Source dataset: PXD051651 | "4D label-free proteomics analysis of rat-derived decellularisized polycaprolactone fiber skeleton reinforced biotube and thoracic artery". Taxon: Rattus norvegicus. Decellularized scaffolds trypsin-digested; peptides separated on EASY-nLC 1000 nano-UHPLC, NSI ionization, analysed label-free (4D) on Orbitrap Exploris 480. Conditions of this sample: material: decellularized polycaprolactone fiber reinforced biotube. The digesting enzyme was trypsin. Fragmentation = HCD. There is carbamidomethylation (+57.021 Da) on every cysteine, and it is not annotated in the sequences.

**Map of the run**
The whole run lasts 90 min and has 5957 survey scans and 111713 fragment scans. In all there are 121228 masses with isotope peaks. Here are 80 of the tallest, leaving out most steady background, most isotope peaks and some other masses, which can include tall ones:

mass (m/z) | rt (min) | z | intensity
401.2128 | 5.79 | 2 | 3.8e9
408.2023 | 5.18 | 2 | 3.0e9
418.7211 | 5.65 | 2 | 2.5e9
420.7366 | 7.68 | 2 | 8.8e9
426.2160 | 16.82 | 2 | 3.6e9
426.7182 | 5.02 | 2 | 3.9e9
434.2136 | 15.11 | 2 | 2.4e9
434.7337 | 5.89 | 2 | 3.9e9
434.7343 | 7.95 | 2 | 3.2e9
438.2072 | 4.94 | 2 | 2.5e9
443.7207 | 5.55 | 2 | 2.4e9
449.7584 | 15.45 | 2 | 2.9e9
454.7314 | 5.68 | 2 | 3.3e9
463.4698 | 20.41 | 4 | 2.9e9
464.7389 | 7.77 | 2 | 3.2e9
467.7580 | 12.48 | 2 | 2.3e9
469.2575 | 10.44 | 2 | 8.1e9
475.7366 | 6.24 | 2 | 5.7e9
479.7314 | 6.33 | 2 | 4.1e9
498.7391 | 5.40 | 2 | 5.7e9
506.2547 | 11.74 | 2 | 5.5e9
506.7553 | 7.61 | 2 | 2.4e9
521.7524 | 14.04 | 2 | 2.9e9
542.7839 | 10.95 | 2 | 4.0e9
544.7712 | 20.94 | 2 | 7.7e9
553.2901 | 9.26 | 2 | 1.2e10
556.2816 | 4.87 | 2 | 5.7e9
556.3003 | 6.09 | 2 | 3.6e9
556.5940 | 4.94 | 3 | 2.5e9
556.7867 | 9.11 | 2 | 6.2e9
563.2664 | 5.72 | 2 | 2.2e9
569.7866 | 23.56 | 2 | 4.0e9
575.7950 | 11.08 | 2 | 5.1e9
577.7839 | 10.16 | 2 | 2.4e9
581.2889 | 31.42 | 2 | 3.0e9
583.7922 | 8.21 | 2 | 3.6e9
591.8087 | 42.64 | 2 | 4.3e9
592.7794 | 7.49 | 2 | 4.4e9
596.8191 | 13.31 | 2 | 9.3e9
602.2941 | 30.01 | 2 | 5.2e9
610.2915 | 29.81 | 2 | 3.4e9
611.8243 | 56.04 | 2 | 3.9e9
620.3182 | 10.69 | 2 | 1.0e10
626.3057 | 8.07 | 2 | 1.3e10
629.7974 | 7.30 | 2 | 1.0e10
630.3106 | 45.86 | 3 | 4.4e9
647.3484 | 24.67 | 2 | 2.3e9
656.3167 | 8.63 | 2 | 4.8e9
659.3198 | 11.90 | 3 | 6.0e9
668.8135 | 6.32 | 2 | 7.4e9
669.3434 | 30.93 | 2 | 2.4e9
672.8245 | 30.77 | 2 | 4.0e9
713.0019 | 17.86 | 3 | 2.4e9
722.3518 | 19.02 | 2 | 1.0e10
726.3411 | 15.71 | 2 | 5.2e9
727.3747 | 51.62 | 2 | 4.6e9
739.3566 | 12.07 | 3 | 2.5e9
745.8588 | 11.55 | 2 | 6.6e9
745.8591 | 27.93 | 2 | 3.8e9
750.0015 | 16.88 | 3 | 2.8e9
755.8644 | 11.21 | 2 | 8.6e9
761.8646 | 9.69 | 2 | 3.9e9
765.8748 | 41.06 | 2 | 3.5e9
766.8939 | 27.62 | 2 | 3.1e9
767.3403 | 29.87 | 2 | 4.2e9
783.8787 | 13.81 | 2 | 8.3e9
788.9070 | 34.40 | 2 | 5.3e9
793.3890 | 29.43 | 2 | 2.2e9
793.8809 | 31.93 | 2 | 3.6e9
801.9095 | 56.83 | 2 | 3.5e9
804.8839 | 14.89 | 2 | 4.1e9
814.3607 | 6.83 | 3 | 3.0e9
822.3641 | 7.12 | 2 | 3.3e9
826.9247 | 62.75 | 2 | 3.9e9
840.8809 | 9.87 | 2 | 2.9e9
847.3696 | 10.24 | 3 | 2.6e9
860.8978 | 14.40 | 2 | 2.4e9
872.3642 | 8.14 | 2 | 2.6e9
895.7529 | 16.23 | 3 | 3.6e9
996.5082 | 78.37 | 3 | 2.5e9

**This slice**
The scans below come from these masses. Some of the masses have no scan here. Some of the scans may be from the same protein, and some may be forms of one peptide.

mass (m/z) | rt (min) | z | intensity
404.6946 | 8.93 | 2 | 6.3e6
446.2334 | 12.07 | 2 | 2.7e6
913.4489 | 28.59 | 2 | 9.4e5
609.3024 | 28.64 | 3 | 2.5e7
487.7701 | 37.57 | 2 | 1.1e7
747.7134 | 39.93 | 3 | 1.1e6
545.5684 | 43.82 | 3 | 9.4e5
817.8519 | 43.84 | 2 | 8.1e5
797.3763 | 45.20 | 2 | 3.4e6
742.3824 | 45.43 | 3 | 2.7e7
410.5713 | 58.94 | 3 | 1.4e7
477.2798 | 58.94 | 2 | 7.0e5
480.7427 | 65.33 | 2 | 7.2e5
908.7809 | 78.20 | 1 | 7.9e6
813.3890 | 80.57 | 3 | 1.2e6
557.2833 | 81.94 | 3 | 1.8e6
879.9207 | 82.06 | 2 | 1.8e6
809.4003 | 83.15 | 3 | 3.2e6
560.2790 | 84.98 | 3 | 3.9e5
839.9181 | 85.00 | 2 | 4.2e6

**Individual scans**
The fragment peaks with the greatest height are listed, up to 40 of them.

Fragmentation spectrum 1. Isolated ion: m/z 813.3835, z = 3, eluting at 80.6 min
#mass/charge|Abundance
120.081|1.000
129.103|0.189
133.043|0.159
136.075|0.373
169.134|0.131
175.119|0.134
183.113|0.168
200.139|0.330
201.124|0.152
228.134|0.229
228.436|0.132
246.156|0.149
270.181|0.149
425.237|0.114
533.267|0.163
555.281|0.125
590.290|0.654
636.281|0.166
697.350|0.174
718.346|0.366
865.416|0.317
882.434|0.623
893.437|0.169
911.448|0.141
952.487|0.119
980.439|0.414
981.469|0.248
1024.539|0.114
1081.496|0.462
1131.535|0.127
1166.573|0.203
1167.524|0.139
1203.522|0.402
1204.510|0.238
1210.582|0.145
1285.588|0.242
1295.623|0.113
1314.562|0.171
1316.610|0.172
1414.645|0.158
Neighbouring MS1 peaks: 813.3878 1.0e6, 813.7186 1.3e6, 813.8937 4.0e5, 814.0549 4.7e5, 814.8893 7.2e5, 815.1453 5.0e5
Matched peaks: 175.119 = y1 +R, 246.156 = y2 +A, 533.267 = y5 +SAE, 590.290 = y6 +G, 718.346 = y7 +Q, 865.416 = y8 +F, 980.439 = y9 +D, 1081.496 = y10 +T, 1285.588 = y12 +GF, 1414.645 = y13 +E, 228.134 = b2 +QV, 911.448 = b9, 1024.539 = b10 +L, 1210.582 = b12 +EG, 893.437 = b9-18, 200.139 = a2, 183.113 = internal SL-18, 201.124 = internal SL, 425.237 = internal PVLD, 120.081 = imm F
Sequence: QVPVLDDGSLEGFTDFQGSAEAR
Confidence in the match: 0.99
Alternatives: none
From: Tapasin-related protein (Tapbpl, A6ILT2)

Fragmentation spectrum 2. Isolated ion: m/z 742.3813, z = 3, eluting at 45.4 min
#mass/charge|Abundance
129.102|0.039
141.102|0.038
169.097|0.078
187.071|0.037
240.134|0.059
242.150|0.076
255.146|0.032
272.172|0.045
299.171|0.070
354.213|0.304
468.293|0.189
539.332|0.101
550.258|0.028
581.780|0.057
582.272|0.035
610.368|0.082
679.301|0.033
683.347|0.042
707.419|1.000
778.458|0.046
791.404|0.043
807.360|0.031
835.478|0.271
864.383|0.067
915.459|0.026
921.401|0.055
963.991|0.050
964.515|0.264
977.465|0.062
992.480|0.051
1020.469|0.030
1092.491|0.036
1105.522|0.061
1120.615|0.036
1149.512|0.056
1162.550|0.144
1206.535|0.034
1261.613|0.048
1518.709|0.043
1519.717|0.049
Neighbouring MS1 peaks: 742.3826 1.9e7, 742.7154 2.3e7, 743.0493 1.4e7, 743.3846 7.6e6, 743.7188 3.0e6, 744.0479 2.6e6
Matched peaks: 272.172 = y2 +PR, 468.293 = y4 +PV, 539.332 = y5 +A, 610.368 = y6 +A, 707.419 = y7 +P, 354.213 = y7^2, 778.458 = y8 +A, 835.478 = y9 +G, 964.515 = y10 +E, 1120.615 = y12 +GV, 915.459 = y19^2, 963.991 = y20^2 +P, 242.150 = b3 +GAI, 299.171 = b4 +G, 791.404 = b9, 977.465 = b11 +GE, 1105.522 = b12 +Q, 1162.550 = b13 +G, 1261.613 = b14 +V, 1518.709 = b17 +EGA, 255.146 = y2-17, 141.102 = internal AP-28, 169.097 = internal AP, 187.071 = internal GE, 240.134 = internal APA, 550.258 = internal PP(ox)GPQG, 1519.717 = b17 13C
Sequence: GAIGPP(ox)GPQGEQGVEGAPAAPVPR
Confidence in the match: 0.40
Alternatives: GAIGPPGP(ox)QGEQGVEGAPAAPVPR, probability 0.20; anything else, probability 0.40
From: Elastin microfibril interfacer 1 (Emilin1, A0A8I6AGS7), if the peptide is right

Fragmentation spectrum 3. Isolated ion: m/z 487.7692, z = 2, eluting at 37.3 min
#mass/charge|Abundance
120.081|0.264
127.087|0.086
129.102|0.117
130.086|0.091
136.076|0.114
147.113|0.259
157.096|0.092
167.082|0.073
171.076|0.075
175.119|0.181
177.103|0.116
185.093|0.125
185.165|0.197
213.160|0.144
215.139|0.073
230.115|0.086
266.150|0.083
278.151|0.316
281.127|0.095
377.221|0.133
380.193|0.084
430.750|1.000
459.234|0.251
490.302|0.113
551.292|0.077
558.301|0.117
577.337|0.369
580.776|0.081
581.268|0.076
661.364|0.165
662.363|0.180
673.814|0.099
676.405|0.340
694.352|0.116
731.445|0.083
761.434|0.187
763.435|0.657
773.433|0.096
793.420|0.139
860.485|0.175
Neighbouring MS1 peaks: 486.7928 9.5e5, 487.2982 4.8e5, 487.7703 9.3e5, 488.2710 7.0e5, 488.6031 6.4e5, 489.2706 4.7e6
Matched peaks: 147.113 = y1 +K, 278.151 = y2 +M, 377.221 = y3 +V, 490.302 = y4 +I, 577.337 = y5 +S, 676.405 = y6 +V, 763.435 = y7 +S, 860.485 = y8 +P, 430.750 = y8^2, 129.102 = y1-18, 130.086 = y1-17, 281.127 = b4-18, 380.193 = b5-18, 157.096 = internal PS-28, 167.082 = internal PS-18, 185.093 = internal PS, 185.165 = internal IV-28, 213.160 = internal IV
Sequence: GGPSVSIVMK
Confidence in the match: 0.99
Alternatives: none
From: Tapasin-related protein (Tapbpl, A6ILT2)

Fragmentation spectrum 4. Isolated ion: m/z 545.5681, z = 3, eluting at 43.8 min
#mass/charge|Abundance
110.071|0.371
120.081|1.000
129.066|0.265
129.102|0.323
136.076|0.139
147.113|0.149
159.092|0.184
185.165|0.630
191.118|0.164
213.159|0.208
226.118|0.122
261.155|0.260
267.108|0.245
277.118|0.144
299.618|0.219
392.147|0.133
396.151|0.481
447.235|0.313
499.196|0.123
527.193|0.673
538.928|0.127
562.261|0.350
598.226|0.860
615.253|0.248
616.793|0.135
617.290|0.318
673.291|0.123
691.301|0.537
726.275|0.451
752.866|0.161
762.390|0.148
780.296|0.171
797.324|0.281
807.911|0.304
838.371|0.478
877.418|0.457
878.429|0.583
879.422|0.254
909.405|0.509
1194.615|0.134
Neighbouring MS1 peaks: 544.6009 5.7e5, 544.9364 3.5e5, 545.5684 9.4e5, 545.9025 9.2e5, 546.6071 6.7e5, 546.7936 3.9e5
Matched peaks: 147.113 = y1 +K, 261.155 = y2 +N, 447.235 = y3 +W, 562.261 = y4 +D, 691.301 = y5 +E, 838.371 = y6 +F, 909.405 = y7 +A, 267.108 = b2 +HE, 396.151 = b3 +E, 527.193 = b4 +M, 598.226 = b5 +A, 299.618 = b5^2, 797.324 = b7 +QA, 129.102 = y1-18, 673.291 = y5-18, 780.296 = b7-17, 499.196 = a4, 277.118 = internal FE, 392.147 = internal FED, 110.071 = imm H, 120.081 = imm F, 159.092 = imm W
Sequence: HEEMAQAFEDWNK
Confidence in the match: 0.99
Alternatives: none
From: 6-phosphogluconate dehydrogenase, decarboxylating (Pgd, P85968)

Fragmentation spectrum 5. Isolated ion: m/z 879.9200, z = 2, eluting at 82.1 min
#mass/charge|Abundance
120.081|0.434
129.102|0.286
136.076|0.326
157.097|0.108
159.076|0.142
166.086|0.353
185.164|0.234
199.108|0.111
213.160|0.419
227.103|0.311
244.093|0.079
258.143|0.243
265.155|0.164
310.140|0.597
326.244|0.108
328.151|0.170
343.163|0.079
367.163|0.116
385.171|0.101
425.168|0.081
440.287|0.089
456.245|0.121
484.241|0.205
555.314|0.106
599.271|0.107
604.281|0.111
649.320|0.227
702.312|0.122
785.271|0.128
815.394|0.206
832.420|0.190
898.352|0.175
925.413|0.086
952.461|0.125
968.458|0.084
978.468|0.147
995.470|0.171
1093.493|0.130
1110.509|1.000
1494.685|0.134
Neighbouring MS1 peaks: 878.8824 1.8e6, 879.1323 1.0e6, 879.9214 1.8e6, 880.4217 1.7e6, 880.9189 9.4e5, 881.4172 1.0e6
Matched peaks: 166.086 = y1 +F, 265.155 = y2 +V, 649.320 = y6, 213.160 = b2 +VL, 326.244 = b3 +L, 440.287 = b4 +N, 555.314 = b5 +D, 832.420 = b8 +GGY, 1110.509 = b10 +YD, 1494.685 = b14, 815.394 = b8-17, 1093.493 = b10-17, 185.164 = a2, 129.102 = internal GV-28, 157.097 = internal GV, 159.076 = internal TG, 199.108 = internal PE-28, 227.103 = internal PE, 258.143 = internal TGV, 310.140 = internal PET-18, 328.151 = internal PET, 343.163 = internal LND, 385.171 = internal PETG, 456.245 = internal LLND, 484.241 = internal PETGV, 120.081 = imm F, 136.076 = imm Y
Sequence: VLLNDGGYYDPETGVF
Confidence in the match: 0.90
Alternatives: none
From: Elastin microfibril interfacer 1 (Emilin1, A0A8I6AGS7)

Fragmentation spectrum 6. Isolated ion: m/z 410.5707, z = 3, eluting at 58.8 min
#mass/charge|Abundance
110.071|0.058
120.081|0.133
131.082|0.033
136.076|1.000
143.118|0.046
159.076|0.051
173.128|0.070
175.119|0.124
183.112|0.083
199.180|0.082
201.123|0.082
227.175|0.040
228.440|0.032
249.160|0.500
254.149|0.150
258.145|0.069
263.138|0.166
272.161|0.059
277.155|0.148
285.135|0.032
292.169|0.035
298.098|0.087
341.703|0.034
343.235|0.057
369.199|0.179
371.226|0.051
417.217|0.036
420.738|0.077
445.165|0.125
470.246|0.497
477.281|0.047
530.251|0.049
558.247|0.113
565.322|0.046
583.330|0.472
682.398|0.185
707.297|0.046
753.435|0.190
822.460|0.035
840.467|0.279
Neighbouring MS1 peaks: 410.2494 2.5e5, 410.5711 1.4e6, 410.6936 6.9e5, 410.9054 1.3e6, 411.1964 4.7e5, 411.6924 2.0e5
Matched peaks: 175.119 = y1 +R, 369.199 = y3 +GH, 470.246 = y4 +T, 583.330 = y5 +L, 292.169 = y5^2, 682.398 = y6 +V, 341.703 = y6^2, 753.435 = y7 +A, 840.467 = y8 +S, 420.738 = y8^2, 477.281 = y9^2 +L, 277.155 = b2 +YL, 565.322 = y5-18, 822.460 = y8-18, 249.160 = a2, 131.082 = internal SA-28, 159.076 = internal SA, 173.128 = internal LS-28, 183.112 = internal LS-18, 199.180 = internal LL-28, 201.123 = internal LS, 227.175 = internal LL, 254.149 = internal LSA-18, 258.145 = internal SAV, 272.161 = internal LSA, 371.226 = internal LSAV, 110.071 = imm H, 136.076 = imm Y
Sequence: YLLSAVLTGHR
Confidence in the match: 0.99
Alternatives: none
From: Elastin microfibril interfacer 1 (Emilin1, A0A8I6AGS7)

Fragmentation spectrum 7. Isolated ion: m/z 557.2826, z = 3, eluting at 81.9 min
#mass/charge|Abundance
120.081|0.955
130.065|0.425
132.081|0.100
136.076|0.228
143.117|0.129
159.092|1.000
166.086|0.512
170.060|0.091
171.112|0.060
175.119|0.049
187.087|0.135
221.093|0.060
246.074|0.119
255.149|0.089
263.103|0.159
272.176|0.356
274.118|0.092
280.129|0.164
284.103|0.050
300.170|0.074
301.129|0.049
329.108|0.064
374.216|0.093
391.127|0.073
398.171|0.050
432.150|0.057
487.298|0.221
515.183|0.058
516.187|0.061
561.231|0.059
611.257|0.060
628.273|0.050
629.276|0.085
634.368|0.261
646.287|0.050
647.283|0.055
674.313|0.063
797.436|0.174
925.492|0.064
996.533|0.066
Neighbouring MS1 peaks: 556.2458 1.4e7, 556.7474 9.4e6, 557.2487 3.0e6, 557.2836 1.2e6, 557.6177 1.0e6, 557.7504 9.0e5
Matched peaks: 175.119 = y1 +R, 374.216 = y3 +QA, 487.298 = y4 +L, 634.368 = y5 +F, 797.436 = y6 +Y, 925.492 = y7 +Q, 996.533 = y8 +A, 171.112 = b2 +AV, 561.231 = b5 +TCE, 674.313 = b6 +I, 143.117 = a2, 391.127 = internal TCE, 120.081 = imm F, 136.076 = imm Y
Sequence: AVTCEIAQYFLQAR
Confidence in the match: 0.99
Alternatives: none
From: Tapasin-related protein (Tapbpl, A6ILT2)

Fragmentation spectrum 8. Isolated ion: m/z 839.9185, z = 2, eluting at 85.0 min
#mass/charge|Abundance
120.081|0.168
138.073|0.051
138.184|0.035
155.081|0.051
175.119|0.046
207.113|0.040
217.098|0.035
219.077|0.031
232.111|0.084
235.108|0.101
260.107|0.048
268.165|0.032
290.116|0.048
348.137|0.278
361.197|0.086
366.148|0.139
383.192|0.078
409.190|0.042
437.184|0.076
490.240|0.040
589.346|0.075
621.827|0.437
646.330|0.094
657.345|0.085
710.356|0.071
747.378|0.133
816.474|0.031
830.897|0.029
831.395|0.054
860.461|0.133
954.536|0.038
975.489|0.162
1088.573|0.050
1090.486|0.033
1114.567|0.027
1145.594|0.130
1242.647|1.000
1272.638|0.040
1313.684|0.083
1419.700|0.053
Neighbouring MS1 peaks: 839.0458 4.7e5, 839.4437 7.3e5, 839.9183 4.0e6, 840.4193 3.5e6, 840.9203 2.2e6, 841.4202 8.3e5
Matched peaks: 175.119 = y1 +R, 361.197 = y2 +W, 490.240 = y3 +E, 646.330 = y5 +GV, 747.378 = y6 +T, 860.461 = y7 +L, 975.489 = y8 +D, 1088.573 = y9 +L, 1145.594 = y10 +G, 1242.647 = y11 +P, 621.827 = y11^2, 1313.684 = y12 +A, 657.345 = y12^2, 235.108 = b2 +FS, 366.148 = b3 +M, 437.184 = b4 +A, 217.098 = b2-18, 348.137 = b3-18, 207.113 = a2, 409.190 = a4, 831.395 = precursor-17^2, 155.081 = internal PG, 219.077 = internal SM, 268.165 = internal PGL, 290.116 = internal SMA, 383.192 = internal PGLD, 120.081 = imm F
Sequence: FSMAPGLDLTGVEWR
Confidence in the match: 0.99
Alternatives: none
From: Tapasin-related protein (Tapbpl, A6ILT2)

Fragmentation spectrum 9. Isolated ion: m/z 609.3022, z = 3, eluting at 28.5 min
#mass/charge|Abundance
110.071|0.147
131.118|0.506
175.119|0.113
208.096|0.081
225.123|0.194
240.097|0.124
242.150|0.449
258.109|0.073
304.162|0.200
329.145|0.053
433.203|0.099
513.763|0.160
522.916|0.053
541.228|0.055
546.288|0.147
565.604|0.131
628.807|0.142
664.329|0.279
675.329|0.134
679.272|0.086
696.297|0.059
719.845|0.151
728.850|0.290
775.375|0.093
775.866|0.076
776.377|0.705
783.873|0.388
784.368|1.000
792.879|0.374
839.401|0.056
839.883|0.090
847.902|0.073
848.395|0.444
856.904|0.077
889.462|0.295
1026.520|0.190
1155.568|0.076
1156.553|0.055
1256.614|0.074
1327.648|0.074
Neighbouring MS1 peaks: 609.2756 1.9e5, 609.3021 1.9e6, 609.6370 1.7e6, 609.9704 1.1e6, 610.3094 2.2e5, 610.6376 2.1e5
Matched peaks: 175.119 = y1 +R, 304.162 = y2 +E, 433.203 = y3 +E, 546.288 = y4 +I, 675.329 = y5 +E, 776.377 = y6 +T, 889.462 = y7 +I, 1026.520 = y8 +H, 513.763 = y8^2, 1155.568 = y9 +E, 1256.614 = y10 +T, 628.807 = y10^2, 1327.648 = y11 +A, 664.329 = y11^2, 728.850 = y12^2 +E, 792.879 = y13^2 +Q, 856.904 = y14^2 +Q, 242.150 = b2 +LQ, 719.845 = y12-18^2, 783.873 = y13-18^2, 784.368 = y13-17^2, 847.902 = y14-18^2, 848.395 = y14-17^2, 225.123 = b2-17, 240.097 = internal QE-18, 258.109 = internal QE, 329.145 = internal QEA, 110.071 = imm H
Sequence: LQQEATEHITEIEER
Confidence in the match: 0.99
Alternatives: none
From: Elastin microfibril interfacer 1 (Emilin1, A0A8I6AGS7)

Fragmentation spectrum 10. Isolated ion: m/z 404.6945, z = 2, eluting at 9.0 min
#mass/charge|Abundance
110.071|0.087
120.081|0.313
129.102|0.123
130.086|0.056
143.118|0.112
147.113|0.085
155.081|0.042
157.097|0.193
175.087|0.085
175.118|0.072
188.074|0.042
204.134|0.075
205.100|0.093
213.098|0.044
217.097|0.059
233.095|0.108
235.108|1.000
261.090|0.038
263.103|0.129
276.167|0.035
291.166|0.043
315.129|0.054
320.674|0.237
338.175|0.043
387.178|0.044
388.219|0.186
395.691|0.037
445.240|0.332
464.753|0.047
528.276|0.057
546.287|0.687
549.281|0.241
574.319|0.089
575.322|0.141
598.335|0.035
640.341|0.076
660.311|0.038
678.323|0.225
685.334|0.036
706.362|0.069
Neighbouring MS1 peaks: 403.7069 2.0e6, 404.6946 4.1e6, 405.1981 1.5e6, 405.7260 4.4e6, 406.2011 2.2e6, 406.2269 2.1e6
Matched peaks: 147.113 = y1 +K, 204.134 = y2 +G, 291.166 = y3 +S, 388.219 = y4 +P, 445.240 = y5 +G, 546.287 = y6 +T, 263.103 = b2 +DF, 129.102 = y1-18, 130.086 = y1-17, 528.276 = y6-18, 338.175 = y7-18^2, 235.108 = a2, 395.691 = precursor-18^2, 155.081 = internal GP, 120.081 = imm F
Sequence: DFTGPSGK
Confidence in the match: 0.99
Alternatives: none
From: Elastin microfibril interfacer 1 (Emilin1, A0A8I6AGS7)

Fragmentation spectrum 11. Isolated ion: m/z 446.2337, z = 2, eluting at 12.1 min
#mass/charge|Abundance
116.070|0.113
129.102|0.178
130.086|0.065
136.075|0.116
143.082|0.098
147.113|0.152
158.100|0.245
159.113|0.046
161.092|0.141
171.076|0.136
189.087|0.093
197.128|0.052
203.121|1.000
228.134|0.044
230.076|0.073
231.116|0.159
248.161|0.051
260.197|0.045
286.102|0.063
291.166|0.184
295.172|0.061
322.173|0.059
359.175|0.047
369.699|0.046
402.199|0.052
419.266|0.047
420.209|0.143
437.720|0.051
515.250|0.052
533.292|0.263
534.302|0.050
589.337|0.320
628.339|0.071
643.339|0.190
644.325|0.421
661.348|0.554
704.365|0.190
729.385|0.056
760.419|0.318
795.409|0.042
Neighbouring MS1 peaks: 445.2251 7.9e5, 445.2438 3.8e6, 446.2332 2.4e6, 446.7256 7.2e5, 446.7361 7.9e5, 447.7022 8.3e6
Matched peaks: 147.113 = y1 +K, 291.166 = y3 +GS, 420.209 = y4 +E, 533.292 = y5 +L, 661.348 = y6 +Q, 760.419 = y7 +V, 231.116 = b2 +MV, 359.175 = b3 +Q, 129.102 = y1-18, 130.086 = y1-17, 402.199 = y4-18, 643.339 = y6-18, 644.325 = y6-17, 322.173 = y6-18^2, 203.121 = a2, 437.720 = precursor-17^2, 228.134 = internal VQ
Sequence: MVQLEGSK
Confidence in the match: 0.99
Alternatives: none
From: 6-phosphogluconate dehydrogenase, decarboxylating (Pgd, P85968)

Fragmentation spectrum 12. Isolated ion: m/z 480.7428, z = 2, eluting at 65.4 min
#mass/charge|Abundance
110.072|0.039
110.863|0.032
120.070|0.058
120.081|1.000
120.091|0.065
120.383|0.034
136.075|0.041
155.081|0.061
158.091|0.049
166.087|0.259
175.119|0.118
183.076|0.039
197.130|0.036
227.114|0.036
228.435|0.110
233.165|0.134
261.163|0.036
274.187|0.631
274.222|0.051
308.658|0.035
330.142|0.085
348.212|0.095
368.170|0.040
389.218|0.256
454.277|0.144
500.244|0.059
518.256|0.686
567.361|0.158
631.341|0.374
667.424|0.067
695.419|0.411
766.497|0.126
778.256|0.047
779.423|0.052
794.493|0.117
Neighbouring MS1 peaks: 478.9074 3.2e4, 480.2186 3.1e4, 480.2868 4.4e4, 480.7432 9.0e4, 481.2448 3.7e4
Matched peaks: 175.119 = y1 +R, 274.187 = y2 +V, 389.218 = y3 +D, 518.256 = y4 +E, 631.341 = y5 +L, 183.076 = b2 +(pyro)-QA, 330.142 = b3 +F, 158.091 = y1-17, 500.244 = y4-18, 155.081 = a2, 120.081 = imm F
Sequence: (pyro)-QAFLEDVR
Confidence in the match: 0.99
Alternatives: none
From: 6-phosphogluconate dehydrogenase, decarboxylating (Pgd, P85968)

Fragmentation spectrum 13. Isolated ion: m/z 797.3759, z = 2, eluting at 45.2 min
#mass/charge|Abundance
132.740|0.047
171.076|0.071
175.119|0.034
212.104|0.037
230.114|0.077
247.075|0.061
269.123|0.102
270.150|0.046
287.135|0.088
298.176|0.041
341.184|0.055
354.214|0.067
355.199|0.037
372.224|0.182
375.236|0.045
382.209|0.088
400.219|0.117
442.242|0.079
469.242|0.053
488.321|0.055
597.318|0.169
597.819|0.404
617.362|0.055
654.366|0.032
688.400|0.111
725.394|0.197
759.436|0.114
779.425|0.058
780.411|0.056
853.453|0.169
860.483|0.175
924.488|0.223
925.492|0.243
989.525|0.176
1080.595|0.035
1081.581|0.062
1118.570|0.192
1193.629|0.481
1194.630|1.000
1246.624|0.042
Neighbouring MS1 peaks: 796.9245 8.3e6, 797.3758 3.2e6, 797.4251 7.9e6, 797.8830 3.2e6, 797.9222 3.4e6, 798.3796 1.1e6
Matched peaks: 175.119 = y1 +R, 375.236 = y3 +SL, 488.321 = y4 +L, 617.362 = y5 +E, 688.400 = y6 +A, 759.436 = y7 +A, 860.483 = y8 +T, 989.525 = y9 +E, 1118.570 = y10 +E, 1246.624 = y11 +Q, 247.075 = b2 +MD
Sequence: MDTQEETAAELSLR
Confidence in the match: 0.99
Alternatives: none
From: Elastin microfibril interfacer 1 (Emilin1, A0A8I6AGS7)

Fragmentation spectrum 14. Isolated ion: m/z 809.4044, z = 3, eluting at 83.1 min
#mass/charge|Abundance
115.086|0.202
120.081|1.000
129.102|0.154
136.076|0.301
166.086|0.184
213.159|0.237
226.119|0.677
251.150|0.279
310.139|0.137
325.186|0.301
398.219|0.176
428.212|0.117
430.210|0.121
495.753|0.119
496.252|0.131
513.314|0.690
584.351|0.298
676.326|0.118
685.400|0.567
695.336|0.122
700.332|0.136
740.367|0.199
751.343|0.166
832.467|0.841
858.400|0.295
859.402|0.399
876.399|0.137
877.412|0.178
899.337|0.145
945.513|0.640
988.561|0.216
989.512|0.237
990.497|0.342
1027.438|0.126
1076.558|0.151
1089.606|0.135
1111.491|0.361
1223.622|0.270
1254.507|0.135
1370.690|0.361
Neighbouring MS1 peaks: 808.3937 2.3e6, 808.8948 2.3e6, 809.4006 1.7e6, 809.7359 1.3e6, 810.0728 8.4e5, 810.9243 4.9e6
Matched peaks: 513.314 = y5, 584.351 = y6 +A, 685.400 = y7 +T, 832.467 = y8 +F, 988.561 = y10 +GV, 1089.606 = y11 +T, 213.159 = b2 +VL, 120.081 = imm F, 136.076 = imm Y
Sequence: VLLNDGGYYDPETGVFTAPLAGR with an M+1 precursor
Confidence in the match: 0.45
Alternatives: VLLN(deam)DGGYYDPETGVFTAPLAGR, probability 0.35; anything else, probability 0.20
From: Elastin microfibril interfacer 1 (Emilin1, A0A8I6AGS7)

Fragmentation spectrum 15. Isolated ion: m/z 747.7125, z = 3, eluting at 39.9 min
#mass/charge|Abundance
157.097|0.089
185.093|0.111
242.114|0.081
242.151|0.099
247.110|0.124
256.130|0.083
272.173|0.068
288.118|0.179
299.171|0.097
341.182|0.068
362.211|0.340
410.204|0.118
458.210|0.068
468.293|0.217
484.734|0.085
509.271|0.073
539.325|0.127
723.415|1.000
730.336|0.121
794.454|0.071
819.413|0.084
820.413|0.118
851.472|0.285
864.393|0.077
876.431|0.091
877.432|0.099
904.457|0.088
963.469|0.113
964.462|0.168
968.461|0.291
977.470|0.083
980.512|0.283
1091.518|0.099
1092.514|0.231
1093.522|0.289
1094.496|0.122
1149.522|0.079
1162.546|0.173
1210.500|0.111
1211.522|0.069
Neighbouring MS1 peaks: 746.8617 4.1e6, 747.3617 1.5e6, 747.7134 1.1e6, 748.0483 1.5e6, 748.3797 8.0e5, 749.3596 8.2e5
Matched peaks: 272.173 = y2 +PR, 468.293 = y4 +PV, 539.325 = y5 +A, 723.415 = y7 +P(ox)A, 362.211 = y7^2, 794.454 = y8 +A, 851.472 = y9 +G, 980.512 = y10 +E, 242.151 = b3 +GAI, 299.171 = b4 +G, 509.271 = b6 +PP(ox), 977.470 = b11, 1162.546 = b13 +QG, 963.469 = y20-17^2, 157.097 = internal GV, 185.093 = internal AP(ox), 242.114 = internal GAP(ox), 256.130 = internal AP(ox)A
Sequence: GAIGPP(ox)GPQGEQGVEGAP(ox)AAPVPR
Confidence in the match: 0.65
Alternatives: anything else, probability 0.35
From: Elastin microfibril interfacer 1 (Emilin1, A0A8I6AGS7), if the peptide is right

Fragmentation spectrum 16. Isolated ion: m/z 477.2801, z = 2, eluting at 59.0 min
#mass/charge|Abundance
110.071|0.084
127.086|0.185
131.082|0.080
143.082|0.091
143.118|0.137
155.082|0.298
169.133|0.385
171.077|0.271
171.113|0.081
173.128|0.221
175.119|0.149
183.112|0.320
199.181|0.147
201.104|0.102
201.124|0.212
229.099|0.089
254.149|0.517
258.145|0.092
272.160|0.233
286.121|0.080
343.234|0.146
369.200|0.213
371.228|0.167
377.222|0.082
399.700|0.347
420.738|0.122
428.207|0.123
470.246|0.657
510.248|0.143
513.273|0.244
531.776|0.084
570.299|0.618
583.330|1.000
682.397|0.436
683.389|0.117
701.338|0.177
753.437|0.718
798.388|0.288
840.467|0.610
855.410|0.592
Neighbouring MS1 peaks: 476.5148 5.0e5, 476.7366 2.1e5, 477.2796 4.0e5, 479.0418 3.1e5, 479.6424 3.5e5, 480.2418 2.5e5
Compared with scan 6, the neutral mass is about 276.14 Da lighter. The two peak together, so the shorter may have broken off the longer in the ion source. Recurring here: that scan's y1, y3, y4, y5, y6, y7, y8 and y8^2.
Matched peaks: 175.119 = y1 +R, 369.200 = y3 +GH, 470.246 = y4 +T, 583.330 = y5 +L, 682.397 = y6 +V, 753.437 = y7 +A, 377.222 = y7^2, 840.467 = y8 +S, 420.738 = y8^2, 201.124 = b2 +LS, 272.160 = b3 +A, 371.228 = b4 +V, 183.112 = b2-18, 254.149 = b3-18, 173.128 = a2, 343.234 = a4, 143.118 = internal AV-28, 171.113 = internal AV, 258.145 = internal SAV, 110.071 = imm H
Sequence: LSAVLTGHR
Confidence in the match: 0.99
Alternatives: none
From: Elastin microfibril interfacer 1 (Emilin1, A0A8I6AGS7)

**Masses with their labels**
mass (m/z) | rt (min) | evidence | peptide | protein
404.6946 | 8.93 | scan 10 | DFTGPSGK | Emilin1
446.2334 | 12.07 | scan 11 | MVQLEGSK | Pgd
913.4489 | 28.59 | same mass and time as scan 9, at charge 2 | LQQEATEHITEIEER | Emilin1
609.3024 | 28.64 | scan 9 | LQQEATEHITEIEER | Emilin1
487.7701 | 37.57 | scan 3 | GGPSVSIVMK | Tapbpl
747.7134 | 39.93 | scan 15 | GAIGPP(ox)GPQGEQGVEGAP(ox)AAPVPR (uncertain) | Emilin1, if the peptide is right
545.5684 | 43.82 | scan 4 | HEEMAQAFEDWNK | Pgd
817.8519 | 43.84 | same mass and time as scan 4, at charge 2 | HEEMAQAFEDWNK | Pgd
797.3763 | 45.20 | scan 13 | MDTQEETAAELSLR | Emilin1
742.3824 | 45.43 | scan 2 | GAIGPP(ox)GPQGEQGVEGAPAAPVPR (only a guess) | Emilin1, if the peptide is right
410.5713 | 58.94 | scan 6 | YLLSAVLTGHR | Emilin1
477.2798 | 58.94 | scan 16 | LSAVLTGHR | Emilin1
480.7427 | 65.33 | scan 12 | (pyro)-QAFLEDVR | Pgd
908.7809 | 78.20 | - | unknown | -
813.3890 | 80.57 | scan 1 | QVPVLDDGSLEGFTDFQGSAEAR | Tapbpl
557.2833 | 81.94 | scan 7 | AVTCEIAQYFLQAR | Tapbpl
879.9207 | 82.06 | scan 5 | VLLNDGGYYDPETGVF | Emilin1
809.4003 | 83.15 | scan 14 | VLLNDGGYYDPETGVFTAPLAGR with an M+1 precursor (uncertain) | Emilin1
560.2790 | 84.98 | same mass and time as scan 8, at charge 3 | FSMAPGLDLTGVEWR | Tapbpl
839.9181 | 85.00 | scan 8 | FSMAPGLDLTGVEWR | Tapbpl

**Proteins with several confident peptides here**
- Scans 1, 3, 7 and 8: 4 peptides of Tapasin-related protein (Tapbpl, A6ILT2). These scans cover residues 66-88, 119-132, 152-161 and 215-229 of its 446 residues.
- Scans 4, 11 and 12: 3 peptides of 6-phosphogluconate dehydrogenase, decarboxylating (Pgd, P85968). These scans cover residues 213-225 and 309-324 of its 483 residues.
- Scans 5, 6, 9, 10, 13, 14 and 16: 7 peptides of Elastin microfibril interfacer 1 (Emilin1, A0A8I6AGS7). These scans cover residues 594-607, 740-754, 859-866 and 940-973 of its 1064 residues. Scans 2 and 15 may belong here too.